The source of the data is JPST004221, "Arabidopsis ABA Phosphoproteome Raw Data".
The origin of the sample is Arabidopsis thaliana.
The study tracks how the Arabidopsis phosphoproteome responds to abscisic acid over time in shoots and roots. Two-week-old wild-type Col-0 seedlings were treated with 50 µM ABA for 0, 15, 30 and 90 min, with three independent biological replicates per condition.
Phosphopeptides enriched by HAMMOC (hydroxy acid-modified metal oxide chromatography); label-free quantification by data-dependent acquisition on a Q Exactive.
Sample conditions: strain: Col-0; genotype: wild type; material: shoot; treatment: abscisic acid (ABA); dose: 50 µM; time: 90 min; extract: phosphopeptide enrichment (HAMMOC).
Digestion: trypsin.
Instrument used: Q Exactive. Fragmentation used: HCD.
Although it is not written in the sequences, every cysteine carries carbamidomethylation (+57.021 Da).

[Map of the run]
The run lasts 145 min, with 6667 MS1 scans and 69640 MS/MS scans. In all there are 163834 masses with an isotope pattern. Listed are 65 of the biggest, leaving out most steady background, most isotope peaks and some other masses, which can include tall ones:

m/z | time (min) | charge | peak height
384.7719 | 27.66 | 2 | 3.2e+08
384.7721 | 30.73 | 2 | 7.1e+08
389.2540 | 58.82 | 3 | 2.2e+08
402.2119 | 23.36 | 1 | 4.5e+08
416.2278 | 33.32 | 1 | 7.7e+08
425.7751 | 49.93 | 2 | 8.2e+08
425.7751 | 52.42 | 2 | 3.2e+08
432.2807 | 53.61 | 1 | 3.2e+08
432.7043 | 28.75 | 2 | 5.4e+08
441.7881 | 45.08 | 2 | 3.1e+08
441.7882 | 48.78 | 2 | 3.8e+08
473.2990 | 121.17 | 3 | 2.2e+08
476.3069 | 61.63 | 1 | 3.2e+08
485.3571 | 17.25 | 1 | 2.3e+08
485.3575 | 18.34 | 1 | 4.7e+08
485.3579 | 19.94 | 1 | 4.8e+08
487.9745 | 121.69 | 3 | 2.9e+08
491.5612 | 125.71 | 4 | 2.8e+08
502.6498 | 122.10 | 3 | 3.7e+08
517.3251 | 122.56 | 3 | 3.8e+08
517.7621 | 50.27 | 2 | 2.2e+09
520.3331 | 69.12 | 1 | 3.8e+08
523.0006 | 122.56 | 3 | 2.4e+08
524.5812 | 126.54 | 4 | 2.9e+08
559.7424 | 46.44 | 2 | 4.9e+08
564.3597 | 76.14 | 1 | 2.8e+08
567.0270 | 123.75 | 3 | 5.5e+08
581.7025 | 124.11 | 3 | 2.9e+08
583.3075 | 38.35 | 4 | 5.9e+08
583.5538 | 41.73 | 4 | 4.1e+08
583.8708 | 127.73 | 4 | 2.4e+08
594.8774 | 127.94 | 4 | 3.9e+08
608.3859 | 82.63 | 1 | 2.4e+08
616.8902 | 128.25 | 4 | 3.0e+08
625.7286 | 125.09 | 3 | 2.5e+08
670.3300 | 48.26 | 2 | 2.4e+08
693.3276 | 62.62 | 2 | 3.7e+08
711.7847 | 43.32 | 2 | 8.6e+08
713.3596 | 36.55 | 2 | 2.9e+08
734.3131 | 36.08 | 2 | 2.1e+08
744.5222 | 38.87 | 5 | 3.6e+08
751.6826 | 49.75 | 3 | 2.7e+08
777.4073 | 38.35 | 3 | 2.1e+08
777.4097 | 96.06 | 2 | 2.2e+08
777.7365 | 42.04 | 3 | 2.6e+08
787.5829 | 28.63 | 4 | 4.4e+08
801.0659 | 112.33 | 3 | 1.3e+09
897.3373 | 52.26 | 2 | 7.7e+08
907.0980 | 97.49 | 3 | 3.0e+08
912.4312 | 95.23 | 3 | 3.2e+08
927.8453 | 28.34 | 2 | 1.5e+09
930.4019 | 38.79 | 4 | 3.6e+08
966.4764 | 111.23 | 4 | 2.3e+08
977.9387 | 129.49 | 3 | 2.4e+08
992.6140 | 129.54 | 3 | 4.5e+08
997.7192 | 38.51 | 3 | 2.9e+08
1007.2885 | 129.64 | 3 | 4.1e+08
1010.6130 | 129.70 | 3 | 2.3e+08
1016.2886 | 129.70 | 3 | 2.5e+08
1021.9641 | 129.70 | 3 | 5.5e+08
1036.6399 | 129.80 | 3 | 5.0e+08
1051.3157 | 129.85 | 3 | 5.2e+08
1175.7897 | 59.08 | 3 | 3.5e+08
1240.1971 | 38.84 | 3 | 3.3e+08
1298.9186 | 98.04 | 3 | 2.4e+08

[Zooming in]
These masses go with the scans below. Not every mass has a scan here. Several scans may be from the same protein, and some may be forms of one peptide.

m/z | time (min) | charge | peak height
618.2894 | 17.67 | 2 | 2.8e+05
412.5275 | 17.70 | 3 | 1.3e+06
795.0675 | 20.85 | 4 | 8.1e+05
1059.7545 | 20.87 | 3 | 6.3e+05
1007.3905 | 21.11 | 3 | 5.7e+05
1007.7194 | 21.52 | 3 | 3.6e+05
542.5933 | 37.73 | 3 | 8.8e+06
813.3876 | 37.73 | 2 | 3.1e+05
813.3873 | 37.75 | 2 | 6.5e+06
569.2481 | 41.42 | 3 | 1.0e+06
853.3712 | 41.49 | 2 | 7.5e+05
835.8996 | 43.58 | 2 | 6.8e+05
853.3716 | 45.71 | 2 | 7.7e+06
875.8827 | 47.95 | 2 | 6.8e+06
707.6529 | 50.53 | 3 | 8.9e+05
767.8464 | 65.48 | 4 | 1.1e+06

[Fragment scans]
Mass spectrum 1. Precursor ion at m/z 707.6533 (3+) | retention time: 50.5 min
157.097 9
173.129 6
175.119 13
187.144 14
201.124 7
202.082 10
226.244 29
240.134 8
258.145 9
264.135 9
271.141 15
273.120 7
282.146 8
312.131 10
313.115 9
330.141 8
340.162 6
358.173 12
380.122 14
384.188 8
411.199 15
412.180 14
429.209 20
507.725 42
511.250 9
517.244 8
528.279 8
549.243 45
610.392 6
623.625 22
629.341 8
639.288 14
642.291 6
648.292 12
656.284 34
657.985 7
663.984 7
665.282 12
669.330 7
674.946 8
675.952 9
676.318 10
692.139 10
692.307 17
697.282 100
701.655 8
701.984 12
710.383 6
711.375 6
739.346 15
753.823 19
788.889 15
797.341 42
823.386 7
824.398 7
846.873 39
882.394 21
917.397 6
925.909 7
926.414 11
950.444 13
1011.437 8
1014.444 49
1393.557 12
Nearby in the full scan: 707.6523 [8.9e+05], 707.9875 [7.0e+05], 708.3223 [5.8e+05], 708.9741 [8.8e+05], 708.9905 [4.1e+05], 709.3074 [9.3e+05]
Call: VGNSAVSLPTT[Phospho]PGGNEM[Oxidation]THR - 95% or VGNSAVSLPT[Phospho]TPGGNEM[Oxidation]THR - 5%
The site of the modification is ambiguous.
From: AUGMIN subunit 2 (AUG2, O48767)
Interpreted peaks, assuming the first:
157.097 9 b2
173.129 6 internal SL-28
175.119 13 y1
187.144 14 n/a
201.124 7 internal SL
202.082 10 internal NS
226.244 29 n/a
240.134 8 internal SAV-18
258.145 9 internal SAV
264.135 9 n/a
271.141 15 b3
273.120 7 internal NSA
282.146 8 n/a
312.131 10 n/a
313.115 9 n/a
330.141 8 internal GNSA
340.162 6 b4-18
358.173 12 b4
380.122 14 internal PTT[Phospho]
384.188 8 n/a
411.199 15 b5-18
412.180 14 b5-17
429.209 20 b5
507.725 42 y9(2+)
511.250 9 b6-17
517.244 8 n/a
528.279 8 b6
549.243 45 y10-98(2+)
610.392 6 n/a
623.625 22 n/a
629.341 8 n/a
639.288 14 n/a
642.291 6 n/a
648.292 12 y12-98(2+)
656.284 34 n/a
657.985 7 n/a
663.984 7 n/a
665.282 12 y12-64(2+)
669.330 7 n/a
674.946 8 n/a
675.952 9 n/a
676.318 10 n/a
692.139 10 n/a
692.307 17 n/a
697.282 100 y12(2+)
701.655 8 precursor-18(3+)
701.984 12 precursor-17(3+)
710.383 6 b8-18
711.375 6 b8-17
739.346 15 y6-64
753.823 19 y13(2+)
788.889 15 n/a
797.341 42 y14(2+)
823.386 7 n/a
824.398 7 n/a
846.873 39 y15(2+)
882.394 21 y16(2+)
917.397 6 y8
925.909 7 y17(2+)
926.414 11 y17(2+) 13C
950.444 13 y9-64
1011.437 8 y19(2+)
1014.444 49 y9
1393.557 12 y12

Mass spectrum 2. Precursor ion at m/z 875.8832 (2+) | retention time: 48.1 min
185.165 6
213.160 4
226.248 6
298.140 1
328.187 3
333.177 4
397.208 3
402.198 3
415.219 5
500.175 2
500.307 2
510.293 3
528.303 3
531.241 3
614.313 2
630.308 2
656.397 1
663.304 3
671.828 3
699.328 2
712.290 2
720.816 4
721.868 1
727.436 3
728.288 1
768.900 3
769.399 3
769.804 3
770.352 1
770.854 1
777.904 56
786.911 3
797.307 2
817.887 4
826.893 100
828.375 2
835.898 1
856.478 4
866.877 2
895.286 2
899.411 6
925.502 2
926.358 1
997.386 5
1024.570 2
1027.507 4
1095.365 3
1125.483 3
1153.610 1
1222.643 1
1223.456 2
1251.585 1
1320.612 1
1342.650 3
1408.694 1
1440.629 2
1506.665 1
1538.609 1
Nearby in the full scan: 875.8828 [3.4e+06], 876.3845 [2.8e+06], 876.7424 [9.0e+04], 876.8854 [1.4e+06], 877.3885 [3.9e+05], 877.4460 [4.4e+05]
Call: IVDSLKAES[Phospho]VES[Phospho]GEK - 99%
From: Uncharacterized protein (AN1_LOCUS1855, A0A654EBN1)
Interpreted peaks:
185.165 6 a2
213.160 4 b2
226.248 6 n/a
298.140 1 n/a
328.187 3 b3
333.177 4 y3
397.208 3 b4-18
402.198 3 y4-98
415.219 5 b4
500.175 2 y4
500.307 2 a5
510.293 3 b5-18
528.303 3 b5
531.241 3 y5-98
614.313 2 n/a
630.308 2 y6-98
656.397 1 b6
663.304 3 y12-98(2+)
671.828 3 n/a
699.328 2 n/a
712.290 2 y12(2+)
720.816 4 y13-98(2+)
721.868 1 n/a
727.436 3 b7
728.288 1 y6
768.900 3 n/a
769.399 3 n/a
769.804 3 y13(2+)
770.352 1 y14-98(2+)
770.854 1 y14-98(2+) 13C
777.904 56 n/a
786.911 3 n/a
797.307 2 y7-98
817.887 4 n/a
826.893 100 precursor-98(2+)
828.375 2 n/a
835.898 1 n/a
856.478 4 b8
866.877 2 precursor-18(2+)
895.286 2 y7
899.411 6 n/a
925.502 2 b9-98
926.358 1 y8-98
997.386 5 y9-98
1024.570 2 b10-98
1027.507 4 n/a
1095.365 3 y9
1125.483 3 y10-98
1153.610 1 b11-98
1222.643 1 n/a
1223.456 2 y10
1251.585 1 b11
1320.612 1 b12-98
1342.650 3 n/a
1408.694 1 n/a
1440.629 2 y13-98
1506.665 1 b14-98
1538.609 1 y13

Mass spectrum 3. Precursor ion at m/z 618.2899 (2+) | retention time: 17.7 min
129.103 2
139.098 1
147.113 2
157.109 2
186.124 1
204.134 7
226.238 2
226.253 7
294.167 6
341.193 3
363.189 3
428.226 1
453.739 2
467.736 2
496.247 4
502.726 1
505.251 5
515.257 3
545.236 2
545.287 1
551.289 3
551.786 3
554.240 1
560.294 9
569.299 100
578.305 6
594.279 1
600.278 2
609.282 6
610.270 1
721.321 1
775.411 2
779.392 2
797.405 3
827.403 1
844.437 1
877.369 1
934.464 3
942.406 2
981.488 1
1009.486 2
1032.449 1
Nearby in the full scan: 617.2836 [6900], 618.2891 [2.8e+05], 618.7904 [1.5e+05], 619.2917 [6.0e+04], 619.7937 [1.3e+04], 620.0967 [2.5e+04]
Call: RHS[Phospho]FISSHGK - 99%
From: Uncharacterized protein (AN1_LOCUS1855, A0A654EBN1)
Interpreted peaks:
129.103 2 y1-18
139.098 1 n/a
147.113 2 y1
157.109 2 n/a
186.124 1 y2-18
204.134 7 y2
226.238 2 n/a
226.253 7 n/a
294.167 6 b2
341.193 3 y3
363.189 3 b3-98
428.226 1 y4
453.739 2 n/a
467.736 2 b8-98(2+)
496.247 4 b9-98(2+)
502.726 1 n/a
505.251 5 n/a
515.257 3 y5
545.236 2 b9(2+)
545.287 1 n/a
551.289 3 n/a
551.786 3 n/a
554.240 1 n/a
560.294 9 n/a
569.299 100 precursor-98(2+)
578.305 6 n/a
594.279 1 n/a
600.278 2 n/a
609.282 6 precursor-18(2+)
610.270 1 n/a
721.321 1 b5
775.411 2 y7
779.392 2 n/a
797.405 3 b7-98
827.403 1 n/a
844.437 1 y8-98
877.369 1 b7-18
934.464 3 b8-98
942.406 2 y8
981.488 1 y9-98
1009.486 2 n/a
1032.449 1 b8

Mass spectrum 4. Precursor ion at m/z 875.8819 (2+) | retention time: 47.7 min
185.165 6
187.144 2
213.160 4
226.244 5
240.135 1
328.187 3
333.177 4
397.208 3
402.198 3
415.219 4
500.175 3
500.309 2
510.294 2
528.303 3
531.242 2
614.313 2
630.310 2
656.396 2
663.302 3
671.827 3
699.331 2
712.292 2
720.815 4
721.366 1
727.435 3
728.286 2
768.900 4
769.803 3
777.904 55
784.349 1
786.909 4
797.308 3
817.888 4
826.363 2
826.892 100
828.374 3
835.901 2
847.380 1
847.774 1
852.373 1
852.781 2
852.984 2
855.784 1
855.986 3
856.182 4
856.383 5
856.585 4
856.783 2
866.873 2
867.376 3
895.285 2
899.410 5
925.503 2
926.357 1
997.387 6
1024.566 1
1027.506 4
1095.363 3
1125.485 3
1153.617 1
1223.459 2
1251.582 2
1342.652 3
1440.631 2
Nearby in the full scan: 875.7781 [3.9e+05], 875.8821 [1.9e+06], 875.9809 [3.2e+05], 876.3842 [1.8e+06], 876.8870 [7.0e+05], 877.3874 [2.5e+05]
Same precursor as scan 2 and at about the same time. The peaks in common include that scan's y3, y4, y6, y7, y9, y10, y12(2+) and y13(2+).
Call: IVDSLKAES[Phospho]VES[Phospho]GEK - 99%
From: Uncharacterized protein (AN1_LOCUS1855, A0A654EBN1)
Interpreted peaks:
185.165 6 a2
187.144 2 n/a
213.160 4 b2
226.244 5 n/a
240.135 1 n/a
328.187 3 b3
333.177 4 y3
397.208 3 b4-18
402.198 3 y4-98
415.219 4 b4
500.175 3 y4
500.309 2 a5
510.294 2 b5-18
528.303 3 b5
531.242 2 y5-98
614.313 2 n/a
630.310 2 y6-98
656.396 2 b6
663.302 3 y12-98(2+)
671.827 3 n/a
699.331 2 n/a
712.292 2 y12(2+)
720.815 4 y13-98(2+)
721.366 1 n/a
727.435 3 b7
728.286 2 y6
768.900 4 n/a
769.803 3 y13(2+)
777.904 55 n/a
784.349 1 n/a
786.909 4 n/a
797.308 3 y7-98
817.888 4 n/a
826.363 2 n/a
826.892 100 precursor-98(2+)
828.374 3 n/a
835.901 2 n/a
847.380 1 n/a
847.774 1 n/a
852.373 1 n/a
852.781 2 n/a
852.984 2 n/a
855.784 1 n/a
855.986 3 n/a
856.182 4 n/a
856.383 5 n/a
856.585 4 n/a
856.783 2 n/a
866.873 2 precursor-18(2+)
867.376 3 precursor-17(2+)
895.285 2 y7
899.410 5 n/a
925.503 2 b9-98
926.357 1 y8-98
997.387 6 y9-98
1024.566 1 b10-98
1027.506 4 n/a
1095.363 3 y9
1125.485 3 y10-98
1153.617 1 b11-98
1223.459 2 y10
1251.582 2 b11
1342.652 3 n/a
1440.631 2 y13-98

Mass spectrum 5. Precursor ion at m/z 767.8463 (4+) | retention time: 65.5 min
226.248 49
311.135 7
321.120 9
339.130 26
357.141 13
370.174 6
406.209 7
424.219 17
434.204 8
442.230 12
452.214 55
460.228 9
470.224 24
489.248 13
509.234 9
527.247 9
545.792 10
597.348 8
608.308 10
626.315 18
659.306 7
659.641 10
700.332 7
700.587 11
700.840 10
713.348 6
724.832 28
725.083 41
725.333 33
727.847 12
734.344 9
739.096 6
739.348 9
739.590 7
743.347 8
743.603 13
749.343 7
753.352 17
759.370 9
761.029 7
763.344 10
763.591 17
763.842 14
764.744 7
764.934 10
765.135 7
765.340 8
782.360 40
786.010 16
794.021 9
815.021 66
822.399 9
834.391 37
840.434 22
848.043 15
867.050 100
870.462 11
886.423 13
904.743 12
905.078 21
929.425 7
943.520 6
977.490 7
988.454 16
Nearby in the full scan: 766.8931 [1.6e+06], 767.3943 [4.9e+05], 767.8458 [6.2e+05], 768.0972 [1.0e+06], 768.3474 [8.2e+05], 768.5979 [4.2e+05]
Call: DGPSLGVSGGS[Phospho]VGM[Oxidation]GASHEAEIHGADVSVHR - 80% or DGPSLGVS[Phospho]GGSVGM[Oxidation]GASHEAEIHGADVSVHR - 5%
The site of the modification is ambiguous.
From: Uncharacterized protein (AN1_LOCUS1855, A0A654EBN1)
Interpreted peaks, assuming the first:
226.248 49 n/a
311.135 7 n/a
321.120 9 n/a
339.130 26 b4-18
357.141 13 b4
370.174 6 n/a
406.209 7 n/a
424.219 17 n/a
434.204 8 n/a
442.230 12 a5
452.214 55 b5-18
460.228 9 n/a
470.224 24 b5
489.248 13 y9(2+)
509.234 9 b6-18
527.247 9 b6
545.792 10 y10(2+)
597.348 8 y5
608.308 10 b7-18
626.315 18 b7
659.306 7 y19(3+)
659.641 10 y19(3+) 13C
700.332 7 n/a
700.587 11 n/a
700.840 10 n/a
713.348 6 b8
724.832 28 y29(4+)
725.083 41 y29(4+) 13C
725.333 33 y29(4+) 13C2
727.847 12 n/a
734.344 9 n/a
739.096 6 n/a
739.348 9 n/a
739.590 7 n/a
743.347 8 precursor-98(4+)
743.603 13 precursor-98(4+) 13C
749.343 7 n/a
753.352 17 n/a
759.370 9 n/a
761.029 7 n/a
763.344 10 precursor-18(4+)
763.591 17 precursor-17(4+)
763.842 14 precursor-17(4+) 13C
764.744 7 n/a
764.934 10 n/a
765.135 7 n/a
765.340 8 n/a
782.360 40 n/a
786.010 16 y23(3+)
794.021 9 n/a
815.021 66 y24(3+)
822.399 9 y15(2+)
834.391 37 n/a
840.434 22 y8
848.043 15 y25(3+)
867.050 100 y26(3+)
870.462 11 n/a
886.423 13 y17(2+)
904.743 12 y27(3+)
905.078 21 y27(3+) 13C
929.425 7 n/a
943.520 6 n/a
977.490 7 y9
988.454 16 y19(2+)

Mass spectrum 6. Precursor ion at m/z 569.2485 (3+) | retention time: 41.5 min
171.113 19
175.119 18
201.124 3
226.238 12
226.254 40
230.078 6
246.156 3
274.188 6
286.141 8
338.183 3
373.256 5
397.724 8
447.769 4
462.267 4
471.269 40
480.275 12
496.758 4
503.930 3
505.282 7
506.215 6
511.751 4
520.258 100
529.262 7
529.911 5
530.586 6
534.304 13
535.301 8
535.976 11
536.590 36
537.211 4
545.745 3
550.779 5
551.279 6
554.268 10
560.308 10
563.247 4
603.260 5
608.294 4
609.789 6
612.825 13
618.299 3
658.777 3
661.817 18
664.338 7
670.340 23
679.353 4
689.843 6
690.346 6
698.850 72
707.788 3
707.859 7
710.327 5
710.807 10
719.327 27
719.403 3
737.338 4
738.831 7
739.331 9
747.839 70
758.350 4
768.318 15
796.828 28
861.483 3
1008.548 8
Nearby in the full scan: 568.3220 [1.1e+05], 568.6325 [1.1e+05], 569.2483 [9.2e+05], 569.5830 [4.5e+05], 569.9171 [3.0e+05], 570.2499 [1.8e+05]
Call: LGDSQDRVS[Phospho]QS[Phospho]VVR - 99%
From: Uncharacterized protein (AN1_LOCUS1855, A0A654EBN1)
Interpreted peaks:
171.113 19 b2
175.119 18 y1
201.124 3 n/a
226.238 12 n/a
226.254 40 n/a
230.078 6 n/a
246.156 3 n/a
274.188 6 y2
286.141 8 b3
338.183 3 n/a
373.256 5 y3
397.724 8 n/a
447.769 4 n/a
462.267 4 n/a
471.269 40 n/a
480.275 12 n/a
496.758 4 y8-98(2+)
503.930 3 n/a
505.282 7 n/a
506.215 6 n/a
511.751 4 n/a
520.258 100 n/a
529.262 7 n/a
529.911 5 n/a
530.586 6 n/a
534.304 13 n/a
535.301 8 n/a
535.976 11 n/a
536.590 36 precursor-98(3+)
537.211 4 n/a
545.745 3 y8(2+)
550.779 5 n/a
551.279 6 n/a
554.268 10 y9-98(2+)
560.308 10 n/a
563.247 4 precursor-18(3+)
603.260 5 y9(2+)
608.294 4 n/a
609.789 6 n/a
612.825 13 n/a
618.299 3 y10-98(2+)
658.777 3 y10-17(2+)
661.817 18 y11-98(2+)
664.338 7 n/a
670.340 23 n/a
679.353 4 n/a
689.843 6 n/a
690.346 6 n/a
698.850 72 n/a
707.788 3 n/a
707.859 7 n/a
710.327 5 n/a
710.807 10 y11(2+)
719.327 27 y12-98(2+)
719.403 3 n/a
737.338 4 y6-98
738.831 7 n/a
739.331 9 n/a
747.839 70 y13-98(2+)
758.350 4 n/a
768.318 15 y12(2+)
796.828 28 y13(2+)
861.483 3 n/a
1008.548 8 n/a

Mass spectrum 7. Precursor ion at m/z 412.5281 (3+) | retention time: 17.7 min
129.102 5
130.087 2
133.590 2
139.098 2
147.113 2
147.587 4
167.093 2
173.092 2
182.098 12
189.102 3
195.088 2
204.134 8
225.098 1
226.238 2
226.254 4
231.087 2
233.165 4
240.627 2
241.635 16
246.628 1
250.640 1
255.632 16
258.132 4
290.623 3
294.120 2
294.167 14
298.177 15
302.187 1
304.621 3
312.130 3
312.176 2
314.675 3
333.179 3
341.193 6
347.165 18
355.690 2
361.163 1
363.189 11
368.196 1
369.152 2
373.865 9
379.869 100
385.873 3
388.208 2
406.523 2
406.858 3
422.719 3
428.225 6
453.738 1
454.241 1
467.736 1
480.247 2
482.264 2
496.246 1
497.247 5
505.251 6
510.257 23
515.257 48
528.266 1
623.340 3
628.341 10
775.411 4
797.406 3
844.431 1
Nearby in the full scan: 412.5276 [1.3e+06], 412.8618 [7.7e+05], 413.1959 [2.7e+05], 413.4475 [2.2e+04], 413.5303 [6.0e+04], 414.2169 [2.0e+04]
Same neutral mass as scan 3, at another charge and at about the same time. Recurring here: that scan's b2, y1, y2, y3, y4, y5 and y7.
Call: RHS[Phospho]FISSHGK - 99%
From: Uncharacterized protein (AN1_LOCUS1855, A0A654EBN1)
Interpreted peaks:
129.102 5 y1-18
130.087 2 y1-17
133.590 2 n/a
139.098 2 n/a
147.113 2 y1
147.587 4 b2(2+)
167.093 2 internal HG-28
173.092 2 n/a
182.098 12 b3-98(2+)
189.102 3 n/a
195.088 2 internal HG
204.134 8 y2
225.098 1 internal SH
226.238 2 n/a
226.254 4 n/a
231.087 2 b3(2+)
233.165 4 n/a
240.627 2 n/a
241.635 16 n/a
246.628 1 n/a
250.640 1 n/a
255.632 16 b4-98(2+)
258.132 4 y5(2+)
290.623 3 n/a
294.120 2 internal SSH-18
294.167 14 b2
298.177 15 n/a
302.187 1 n/a
304.621 3 b4(2+)
312.130 3 internal SSH
312.176 2 b5-98(2+)
314.675 3 y6(2+)
333.179 3 n/a
341.193 6 y3
347.165 18 n/a
355.690 2 b6-98(2+)
361.163 1 b5(2+)
363.189 11 b3-98
368.196 1 n/a
369.152 2 internal SSHG
373.865 9 n/a
379.869 100 precursor-98(3+)
385.873 3 n/a
388.208 2 y7(2+)
406.523 2 precursor-18(3+)
406.858 3 n/a
422.719 3 y8-98(2+)
428.225 6 y4
453.738 1 n/a
454.241 1 n/a
467.736 1 b8-98(2+)
480.247 2 n/a
482.264 2 n/a
496.246 1 b9-98(2+)
497.247 5 y5-18
505.251 6 n/a
510.257 23 b4-98
515.257 48 y5
528.266 1 n/a
623.340 3 b5-98
628.341 10 y6
775.411 4 y7
797.406 3 b7-98
844.431 1 y8-98

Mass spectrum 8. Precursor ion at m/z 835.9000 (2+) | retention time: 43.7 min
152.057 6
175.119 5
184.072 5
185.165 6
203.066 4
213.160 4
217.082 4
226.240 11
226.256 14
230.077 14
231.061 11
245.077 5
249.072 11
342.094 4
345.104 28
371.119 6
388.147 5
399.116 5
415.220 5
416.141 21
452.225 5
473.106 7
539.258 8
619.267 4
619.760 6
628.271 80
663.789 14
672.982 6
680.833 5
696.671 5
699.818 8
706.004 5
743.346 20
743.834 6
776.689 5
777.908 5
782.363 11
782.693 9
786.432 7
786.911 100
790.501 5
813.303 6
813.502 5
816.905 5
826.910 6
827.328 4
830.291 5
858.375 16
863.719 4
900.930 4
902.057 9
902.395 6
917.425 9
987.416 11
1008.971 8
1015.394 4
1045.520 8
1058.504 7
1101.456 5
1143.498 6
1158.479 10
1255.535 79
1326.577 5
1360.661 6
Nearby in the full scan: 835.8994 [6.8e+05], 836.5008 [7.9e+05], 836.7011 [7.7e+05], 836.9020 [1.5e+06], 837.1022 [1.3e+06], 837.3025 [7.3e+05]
Call: IVDSLKAES[Phospho]VESGEK - 45% or IVDSLKAESVES[Phospho]GEK - 45%
The site of the modification is ambiguous.
From: Uncharacterized protein (AN1_LOCUS1855, A0A654EBN1)
Interpreted peaks, assuming the first:
152.057 6 n/a
175.119 5 n/a
184.072 5 n/a
185.165 6 a2
203.066 4 n/a
213.160 4 b2
217.082 4 n/a
226.240 11 n/a
226.256 14 n/a
230.077 14 n/a
231.061 11 n/a
245.077 5 n/a
249.072 11 n/a
342.094 4 n/a
345.104 28 n/a
371.119 6 n/a
388.147 5 n/a
399.116 5 n/a
415.220 5 b4
416.141 21 n/a
452.225 5 n/a
473.106 7 n/a
539.258 8 n/a
619.267 4 n/a
619.760 6 n/a
628.271 80 n/a
663.789 14 y12-17(2+)
672.982 6 n/a
680.833 5 y13-98(2+)
696.671 5 n/a
699.818 8 n/a
706.004 5 n/a
743.346 20 n/a
743.834 6 n/a
776.689 5 n/a
777.908 5 n/a
782.363 11 n/a
782.693 9 n/a
786.432 7 n/a
786.911 100 precursor-98(2+)
790.501 5 n/a
813.303 6 n/a
813.502 5 n/a
816.905 5 n/a
826.910 6 n/a
827.328 4 n/a
830.291 5 n/a
858.375 16 n/a
863.719 4 n/a
900.930 4 n/a
902.057 9 n/a
902.395 6 n/a
917.425 9 y9-98
987.416 11 n/a
1008.971 8 n/a
1015.394 4 y9
1045.520 8 y10-98
1058.504 7 n/a
1101.456 5 n/a
1143.498 6 y10
1158.479 10 n/a
1255.535 79 n/a
1326.577 5 y12-17
1360.661 6 y13-98

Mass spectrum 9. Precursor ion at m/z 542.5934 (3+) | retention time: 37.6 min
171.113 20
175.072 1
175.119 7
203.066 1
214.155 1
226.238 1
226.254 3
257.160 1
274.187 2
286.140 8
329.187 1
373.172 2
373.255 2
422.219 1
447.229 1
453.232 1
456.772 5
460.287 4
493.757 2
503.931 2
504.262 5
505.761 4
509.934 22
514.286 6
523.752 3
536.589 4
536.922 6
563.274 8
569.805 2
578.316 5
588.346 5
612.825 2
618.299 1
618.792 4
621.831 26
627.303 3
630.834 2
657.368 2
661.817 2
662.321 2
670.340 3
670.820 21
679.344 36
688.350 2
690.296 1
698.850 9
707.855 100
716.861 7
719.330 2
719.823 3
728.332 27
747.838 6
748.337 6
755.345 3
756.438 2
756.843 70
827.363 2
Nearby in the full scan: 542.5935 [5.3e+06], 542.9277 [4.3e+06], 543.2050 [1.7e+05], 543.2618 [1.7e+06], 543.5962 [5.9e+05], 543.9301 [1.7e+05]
Relative to scan 6, the neutral mass is about 79.97 Da lighter. Shared peaks include that scan's b2, b3, y1, y2 and y3. Shifted by that mass, divided by the ion's charge: that scan's y8(2+) to 505.761, y9(2+) to 563.274, y11(2+) to 670.820, y12(2+) to 728.332, y13(2+) to 756.843.
Call: LGDSQDRVS[Phospho]QSVVR - 99%
From: Uncharacterized protein (AN1_LOCUS1855, A0A654EBN1)
Interpreted peaks:
171.113 20 b2
175.072 1 internal DS-28
175.119 7 y1
203.066 1 internal DS
214.155 1 n/a
226.238 1 n/a
226.254 3 n/a
257.160 1 y2-17
274.187 2 y2
286.140 8 b3
329.187 1 y6-98(2+)
373.172 2 b4
373.255 2 y3
422.219 1 n/a
447.229 1 n/a
453.232 1 n/a
456.772 5 y8-98(2+)
460.287 4 y4
493.757 2 n/a
503.931 2 n/a
504.262 5 n/a
505.761 4 y8(2+)
509.934 22 precursor-98(3+)
514.286 6 y9-98(2+)
523.752 3 n/a
536.589 4 precursor-18(3+)
536.922 6 precursor-17(3+)
563.274 8 y9(2+)
569.805 2 n/a
578.316 5 y10-98(2+)
588.346 5 y5
612.825 2 n/a
618.299 1 y10-18(2+)
618.792 4 y10-17(2+)
621.831 26 y11-98(2+)
627.303 3 y10(2+)
630.834 2 n/a
657.368 2 y6-98
661.817 2 y11-18(2+)
662.321 2 y11-18(2+) 13C
670.340 3 n/a
670.820 21 y11(2+)
679.344 36 y12-98(2+)
688.350 2 n/a
690.296 1 n/a
698.850 9 n/a
707.855 100 y13-98(2+)
716.861 7 n/a
719.330 2 y12-18(2+)
719.823 3 y12-17(2+)
728.332 27 y12(2+)
747.838 6 y13-18(2+)
748.337 6 y13-17(2+)
755.345 3 y6
756.438 2 y7-98
756.843 70 y13(2+)
827.363 2 n/a

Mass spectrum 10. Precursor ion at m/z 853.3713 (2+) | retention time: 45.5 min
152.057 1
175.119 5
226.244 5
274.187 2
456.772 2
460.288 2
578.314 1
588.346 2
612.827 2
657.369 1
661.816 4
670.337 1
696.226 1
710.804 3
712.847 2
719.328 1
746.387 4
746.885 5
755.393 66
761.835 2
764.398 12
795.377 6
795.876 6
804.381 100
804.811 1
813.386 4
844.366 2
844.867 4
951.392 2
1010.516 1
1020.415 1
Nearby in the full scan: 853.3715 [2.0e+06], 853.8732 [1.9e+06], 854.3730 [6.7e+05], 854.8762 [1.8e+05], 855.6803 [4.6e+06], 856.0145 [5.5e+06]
The same neutral mass as scan 6, at another charge, but 4 min later. A modification may sit on another residue here, which would move the fragments between the two sites. Shared peaks include that scan's y1, y2 and y11(2+).
Call: LGDS[Phospho]QDRVS[Phospho]QSVVR - 99%
From: Uncharacterized protein (AN1_LOCUS1855, A0A654EBN1)
Interpreted peaks:
152.057 1 n/a
175.119 5 y1
226.244 5 n/a
274.187 2 y2
456.772 2 y8-98(2+)
460.288 2 y4
578.314 1 y10-98(2+)
588.346 2 y5
612.827 2 n/a
657.369 1 y6-98
661.816 4 y11-98(2+)
670.337 1 n/a
696.226 1 b6
710.804 3 y11(2+)
712.847 2 n/a
719.328 1 y12-98(2+)
746.387 4 n/a
746.885 5 n/a
755.393 66 n/a
761.835 2 n/a
764.398 12 n/a
795.377 6 n/a
795.876 6 n/a
804.381 100 precursor-98(2+)
804.811 1 n/a
813.386 4 n/a
844.366 2 precursor-18(2+)
844.867 4 precursor-18(2+) 13C
951.392 2 b8
1010.516 1 y8
1020.415 1 b9-98

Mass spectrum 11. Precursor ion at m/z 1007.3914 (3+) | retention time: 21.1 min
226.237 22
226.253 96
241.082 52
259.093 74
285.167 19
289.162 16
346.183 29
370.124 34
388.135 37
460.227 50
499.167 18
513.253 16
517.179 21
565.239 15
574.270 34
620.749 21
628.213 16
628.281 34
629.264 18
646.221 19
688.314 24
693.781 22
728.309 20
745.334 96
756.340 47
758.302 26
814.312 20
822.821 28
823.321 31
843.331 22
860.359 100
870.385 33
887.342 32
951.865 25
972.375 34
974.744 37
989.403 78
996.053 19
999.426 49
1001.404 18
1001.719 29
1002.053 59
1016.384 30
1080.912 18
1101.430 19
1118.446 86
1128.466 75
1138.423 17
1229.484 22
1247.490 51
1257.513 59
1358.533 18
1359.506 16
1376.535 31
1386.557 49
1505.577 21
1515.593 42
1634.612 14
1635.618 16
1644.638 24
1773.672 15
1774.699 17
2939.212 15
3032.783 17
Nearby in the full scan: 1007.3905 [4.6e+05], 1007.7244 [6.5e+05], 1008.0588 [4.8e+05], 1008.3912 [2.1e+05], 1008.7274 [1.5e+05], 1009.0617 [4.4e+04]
Call: RQNNDQNEEEEEEEEEEDGNNNGNR - 99%
From: AUGMIN subunit 2 (AUG2, O48767)
Interpreted peaks:
226.237 22 n/a
226.253 96 n/a
241.082 52 internal EE-18
259.093 74 internal EE
285.167 19 b2
289.162 16 y2
346.183 29 y3
370.124 34 internal EEE-18
388.135 37 internal EEE
460.227 50 y4
499.167 18 n/a
513.253 16 b4
517.179 21 internal EEEE
565.239 15 n/a
574.270 34 y5
620.749 21 b10-17(2+)
628.213 16 n/a
628.281 34 b5
629.264 18 b10(2+)
646.221 19 n/a
688.314 24 y6
693.781 22 b11(2+)
728.309 20 y7-17
745.334 96 y7
756.340 47 b6
758.302 26 b12(2+)
814.312 20 b13-17(2+)
822.821 28 b13(2+)
823.321 31 b13(2+) 13C
843.331 22 y8-17
860.359 100 y8
870.385 33 b7
887.342 32 b14(2+)
951.865 25 b15(2+)
972.375 34 y9-17
974.744 37 n/a
989.403 78 y9
996.053 19 n/a
999.426 49 b8
1001.404 18 n/a
1001.719 29 precursor-17(3+)
1002.053 59 precursor-17(3+) 13C
1016.384 30 b16(2+)
1080.912 18 b17(2+)
1101.430 19 y10-17
1118.446 86 y10
1128.466 75 b9
1138.423 17 b18(2+)
1229.484 22 y11-18
1247.490 51 y11
1257.513 59 b10
1358.533 18 y12-18
1359.506 16 y12-17
1376.535 31 y12
1386.557 49 b11
1505.577 21 y13
1515.593 42 b12
1634.612 14 y14
1635.618 16 y14 13C
1644.638 24 b13
1773.672 15 b14
1774.699 17 n/a
2939.212 15 n/a
3032.783 17 n/a

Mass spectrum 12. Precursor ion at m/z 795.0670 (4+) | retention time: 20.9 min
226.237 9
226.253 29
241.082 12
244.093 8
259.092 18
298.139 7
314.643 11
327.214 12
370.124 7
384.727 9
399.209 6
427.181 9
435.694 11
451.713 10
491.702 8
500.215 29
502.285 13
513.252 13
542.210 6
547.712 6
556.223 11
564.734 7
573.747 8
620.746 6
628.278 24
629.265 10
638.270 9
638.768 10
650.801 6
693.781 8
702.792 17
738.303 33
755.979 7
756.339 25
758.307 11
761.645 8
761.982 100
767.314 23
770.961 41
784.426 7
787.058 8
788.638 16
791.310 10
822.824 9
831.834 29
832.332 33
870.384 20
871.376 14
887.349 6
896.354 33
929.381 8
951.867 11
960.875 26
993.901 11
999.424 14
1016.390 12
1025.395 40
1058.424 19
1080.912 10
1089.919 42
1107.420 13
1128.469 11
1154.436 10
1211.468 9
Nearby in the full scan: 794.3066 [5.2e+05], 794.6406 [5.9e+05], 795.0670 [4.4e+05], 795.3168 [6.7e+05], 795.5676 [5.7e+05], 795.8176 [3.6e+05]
Against scan 11, this peptide measures about 157.09 Da heavier. Recurring here: scan 11's b10(2+), b11(2+), b12(2+), b13(2+), b14(2+), b15(2+), b16(2+) and b17(2+).
Call: RQNNDQNEEEEEEEEEEDGNNN[Deamidated]GNRR - 85% or RQNNDQNEEEEEEEEEEDGN[Deamidated]NNGNRR - 5% or RQNNDQNEEEEEEEEEEDGNN[Deamidated]NGNRR - 5%
The site of the modification is ambiguous.
From: AUGMIN subunit 2 (AUG2, O48767)
Interpreted peaks, assuming the first:
226.237 9 n/a
226.253 29 n/a
241.082 12 internal EE-18
244.093 8 internal DQ
259.092 18 internal EE
298.139 7 n/a
314.643 11 b5(2+)
327.214 12 n/a
370.124 7 n/a
384.727 9 n/a
399.209 6 b3
427.181 9 b7-17(2+)
435.694 11 b7(2+)
451.713 10 y8(2+)
491.702 8 b8-17(2+)
500.215 29 b8(2+)
502.285 13 y4
513.252 13 b4
542.210 6 n/a
547.712 6 n/a
556.223 11 b9-17(2+)
564.734 7 b9(2+)
573.747 8 y10(2+)
620.746 6 b10-17(2+)
628.278 24 b5
629.265 10 b10(2+)
638.270 9 y11(2+)
638.768 10 y11(2+) 13C
650.801 6 n/a
693.781 8 b11(2+)
702.792 17 y12(2+)
738.303 33 n/a
755.979 7 n/a
756.339 25 b6
758.307 11 b12(2+)
761.645 8 n/a
761.982 100 n/a
767.314 23 y13(2+)
770.961 41 n/a
784.426 7 n/a
787.058 8 n/a
788.638 16 n/a
791.310 10 n/a
822.824 9 b13(2+)
831.834 29 y14(2+)
832.332 33 y14(2+) 13C
870.384 20 b7
871.376 14 n/a
887.349 6 b14(2+)
896.354 33 y15(2+)
929.381 8 n/a
951.867 11 b15(2+)
960.875 26 y16(2+)
993.901 11 n/a
999.424 14 b8
1016.390 12 b16(2+)
1025.395 40 y17(2+)
1058.424 19 n/a
1080.912 10 b17(2+)
1089.919 42 y18(2+)
1107.420 13 n/a
1128.469 11 b9
1154.436 10 y19(2+)
1211.468 9 y20(2+)

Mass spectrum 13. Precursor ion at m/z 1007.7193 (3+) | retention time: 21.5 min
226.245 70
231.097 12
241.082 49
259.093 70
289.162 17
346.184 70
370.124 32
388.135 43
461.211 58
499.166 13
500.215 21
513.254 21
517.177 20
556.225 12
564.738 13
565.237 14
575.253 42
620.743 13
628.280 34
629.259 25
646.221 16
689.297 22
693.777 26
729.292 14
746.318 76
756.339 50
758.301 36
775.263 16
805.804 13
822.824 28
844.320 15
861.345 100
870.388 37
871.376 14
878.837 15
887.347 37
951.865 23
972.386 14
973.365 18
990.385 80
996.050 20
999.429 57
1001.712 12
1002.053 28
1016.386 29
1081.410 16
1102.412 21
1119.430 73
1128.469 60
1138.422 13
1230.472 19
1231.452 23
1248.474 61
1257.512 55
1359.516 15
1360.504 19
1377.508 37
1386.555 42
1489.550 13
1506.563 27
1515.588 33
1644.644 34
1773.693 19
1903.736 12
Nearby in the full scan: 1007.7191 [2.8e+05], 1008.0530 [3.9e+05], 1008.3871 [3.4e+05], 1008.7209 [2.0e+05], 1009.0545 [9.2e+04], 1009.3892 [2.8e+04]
Compared with scan 11, this peptide measures about 0.98 Da heavier. Recurring here: that scan's b13(2+), b14, b14(2+), b15(2+), b16(2+), b18(2+), y2 and y3. Moved by the same mass: scan 11's y4 to 461.211, y5 to 575.253, y6 to 689.297, y7 to 746.318, y8 to 861.345.
Call: RQNNDQNEEEEEEEEEEDGNNN[Deamidated]GNR - 98%
From: AUGMIN subunit 2 (AUG2, O48767)
Interpreted peaks:
226.245 70 n/a
231.097 12 internal EE-28
241.082 49 internal EE-18
259.093 70 internal EE
289.162 17 y2
346.184 70 y3
370.124 32 internal EEE-18
388.135 43 internal EEE
461.211 58 y4
499.166 13 n/a
500.215 21 b8(2+)
513.254 21 b4
517.177 20 internal EEEE
556.225 12 b9-17(2+)
564.738 13 b9(2+)
565.237 14 b9(2+) 13C
575.253 42 y5
620.743 13 b10-17(2+)
628.280 34 b5
629.259 25 b10(2+)
646.221 16 n/a
689.297 22 y6
693.777 26 b11(2+)
729.292 14 y7-17
746.318 76 y7
756.339 50 b6
758.301 36 b12(2+)
775.263 16 n/a
805.804 13 n/a
822.824 28 b13(2+)
844.320 15 y8-17
861.345 100 y8
870.388 37 b7
871.376 14 n/a
878.837 15 b14-17(2+)
887.347 37 b14(2+)
951.865 23 b15(2+)
972.386 14 y9-18
973.365 18 y9-17
990.385 80 y9
996.050 20 n/a
999.429 57 b8
1001.712 12 precursor-18(3+)
1002.053 28 precursor-17(3+)
1016.386 29 b16(2+)
1081.410 16 n/a
1102.412 21 y10-17
1119.430 73 y10
1128.469 60 b9
1138.422 13 b18(2+)
1230.472 19 y11-18
1231.452 23 y11-17
1248.474 61 y11
1257.512 55 b10
1359.516 15 y12-18
1360.504 19 n/a
1377.508 37 y12
1386.555 42 b11
1489.550 13 n/a
1506.563 27 y13
1515.588 33 b12
1644.644 34 b13
1773.693 19 b14
1903.736 12 n/a

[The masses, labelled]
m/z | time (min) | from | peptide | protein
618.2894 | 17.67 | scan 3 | RHS[Phospho]FISSHGK | Uncharacterized protein (A0A654EBN1)
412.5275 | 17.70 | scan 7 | RHS[Phospho]FISSHGK | Uncharacterized protein (A0A654EBN1)
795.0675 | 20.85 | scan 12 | RQNNDQNEEEEEEEEEEDGNNN[Deamidated]GNRR (site uncertain) | AUG2
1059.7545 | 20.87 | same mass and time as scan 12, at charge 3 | RQNNDQNEEEEEEEEEEDGNNN[Deamidated]GNRR (site uncertain) | AUG2
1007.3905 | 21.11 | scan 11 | RQNNDQNEEEEEEEEEEDGNNNGNR | AUG2
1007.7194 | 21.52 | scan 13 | RQNNDQNEEEEEEEEEEDGNNN[Deamidated]GNR | AUG2
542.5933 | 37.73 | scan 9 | LGDSQDRVS[Phospho]QSVVR | Uncharacterized protein (A0A654EBN1)
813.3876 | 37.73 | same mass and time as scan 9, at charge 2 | LGDSQDRVS[Phospho]QSVVR | Uncharacterized protein (A0A654EBN1)
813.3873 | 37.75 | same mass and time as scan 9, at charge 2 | LGDSQDRVS[Phospho]QSVVR | Uncharacterized protein (A0A654EBN1)
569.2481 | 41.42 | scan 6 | LGDSQDRVS[Phospho]QS[Phospho]VVR | Uncharacterized protein (A0A654EBN1)
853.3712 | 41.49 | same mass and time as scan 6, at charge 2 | LGDSQDRVS[Phospho]QS[Phospho]VVR | Uncharacterized protein (A0A654EBN1)
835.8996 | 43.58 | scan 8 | IVDSLKAES[Phospho]VESGEK (site uncertain) | Uncharacterized protein (A0A654EBN1)
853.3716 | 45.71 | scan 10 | LGDS[Phospho]QDRVS[Phospho]QSVVR | Uncharacterized protein (A0A654EBN1)
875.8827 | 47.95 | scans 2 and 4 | IVDSLKAES[Phospho]VES[Phospho]GEK | Uncharacterized protein (A0A654EBN1)
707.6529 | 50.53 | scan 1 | VGNSAVSLPTT[Phospho]PGGNEM[Oxidation]THR (site uncertain) | AUG2
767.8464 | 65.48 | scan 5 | DGPSLGVSGGS[Phospho]VGM[Oxidation]GASHEAEIHGADVSVHR (site uncertain) | Uncharacterized protein (A0A654EBN1)

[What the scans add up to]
- Scans 1, 11, 12 and 13: 3 peptides of AUGMIN subunit 2 (AUG2, O48767). These scans cover residues 214-233 and 259-284 of its 296 residues.
- Scans 2, 3, 4, 5, 6, 7, 8, 9 and 10: 4 peptides of Uncharacterized protein (AN1_LOCUS1855, A0A654EBN1). These scans cover residues 684-714, 759-772, 779-793 and 948-957 of its 958 residues.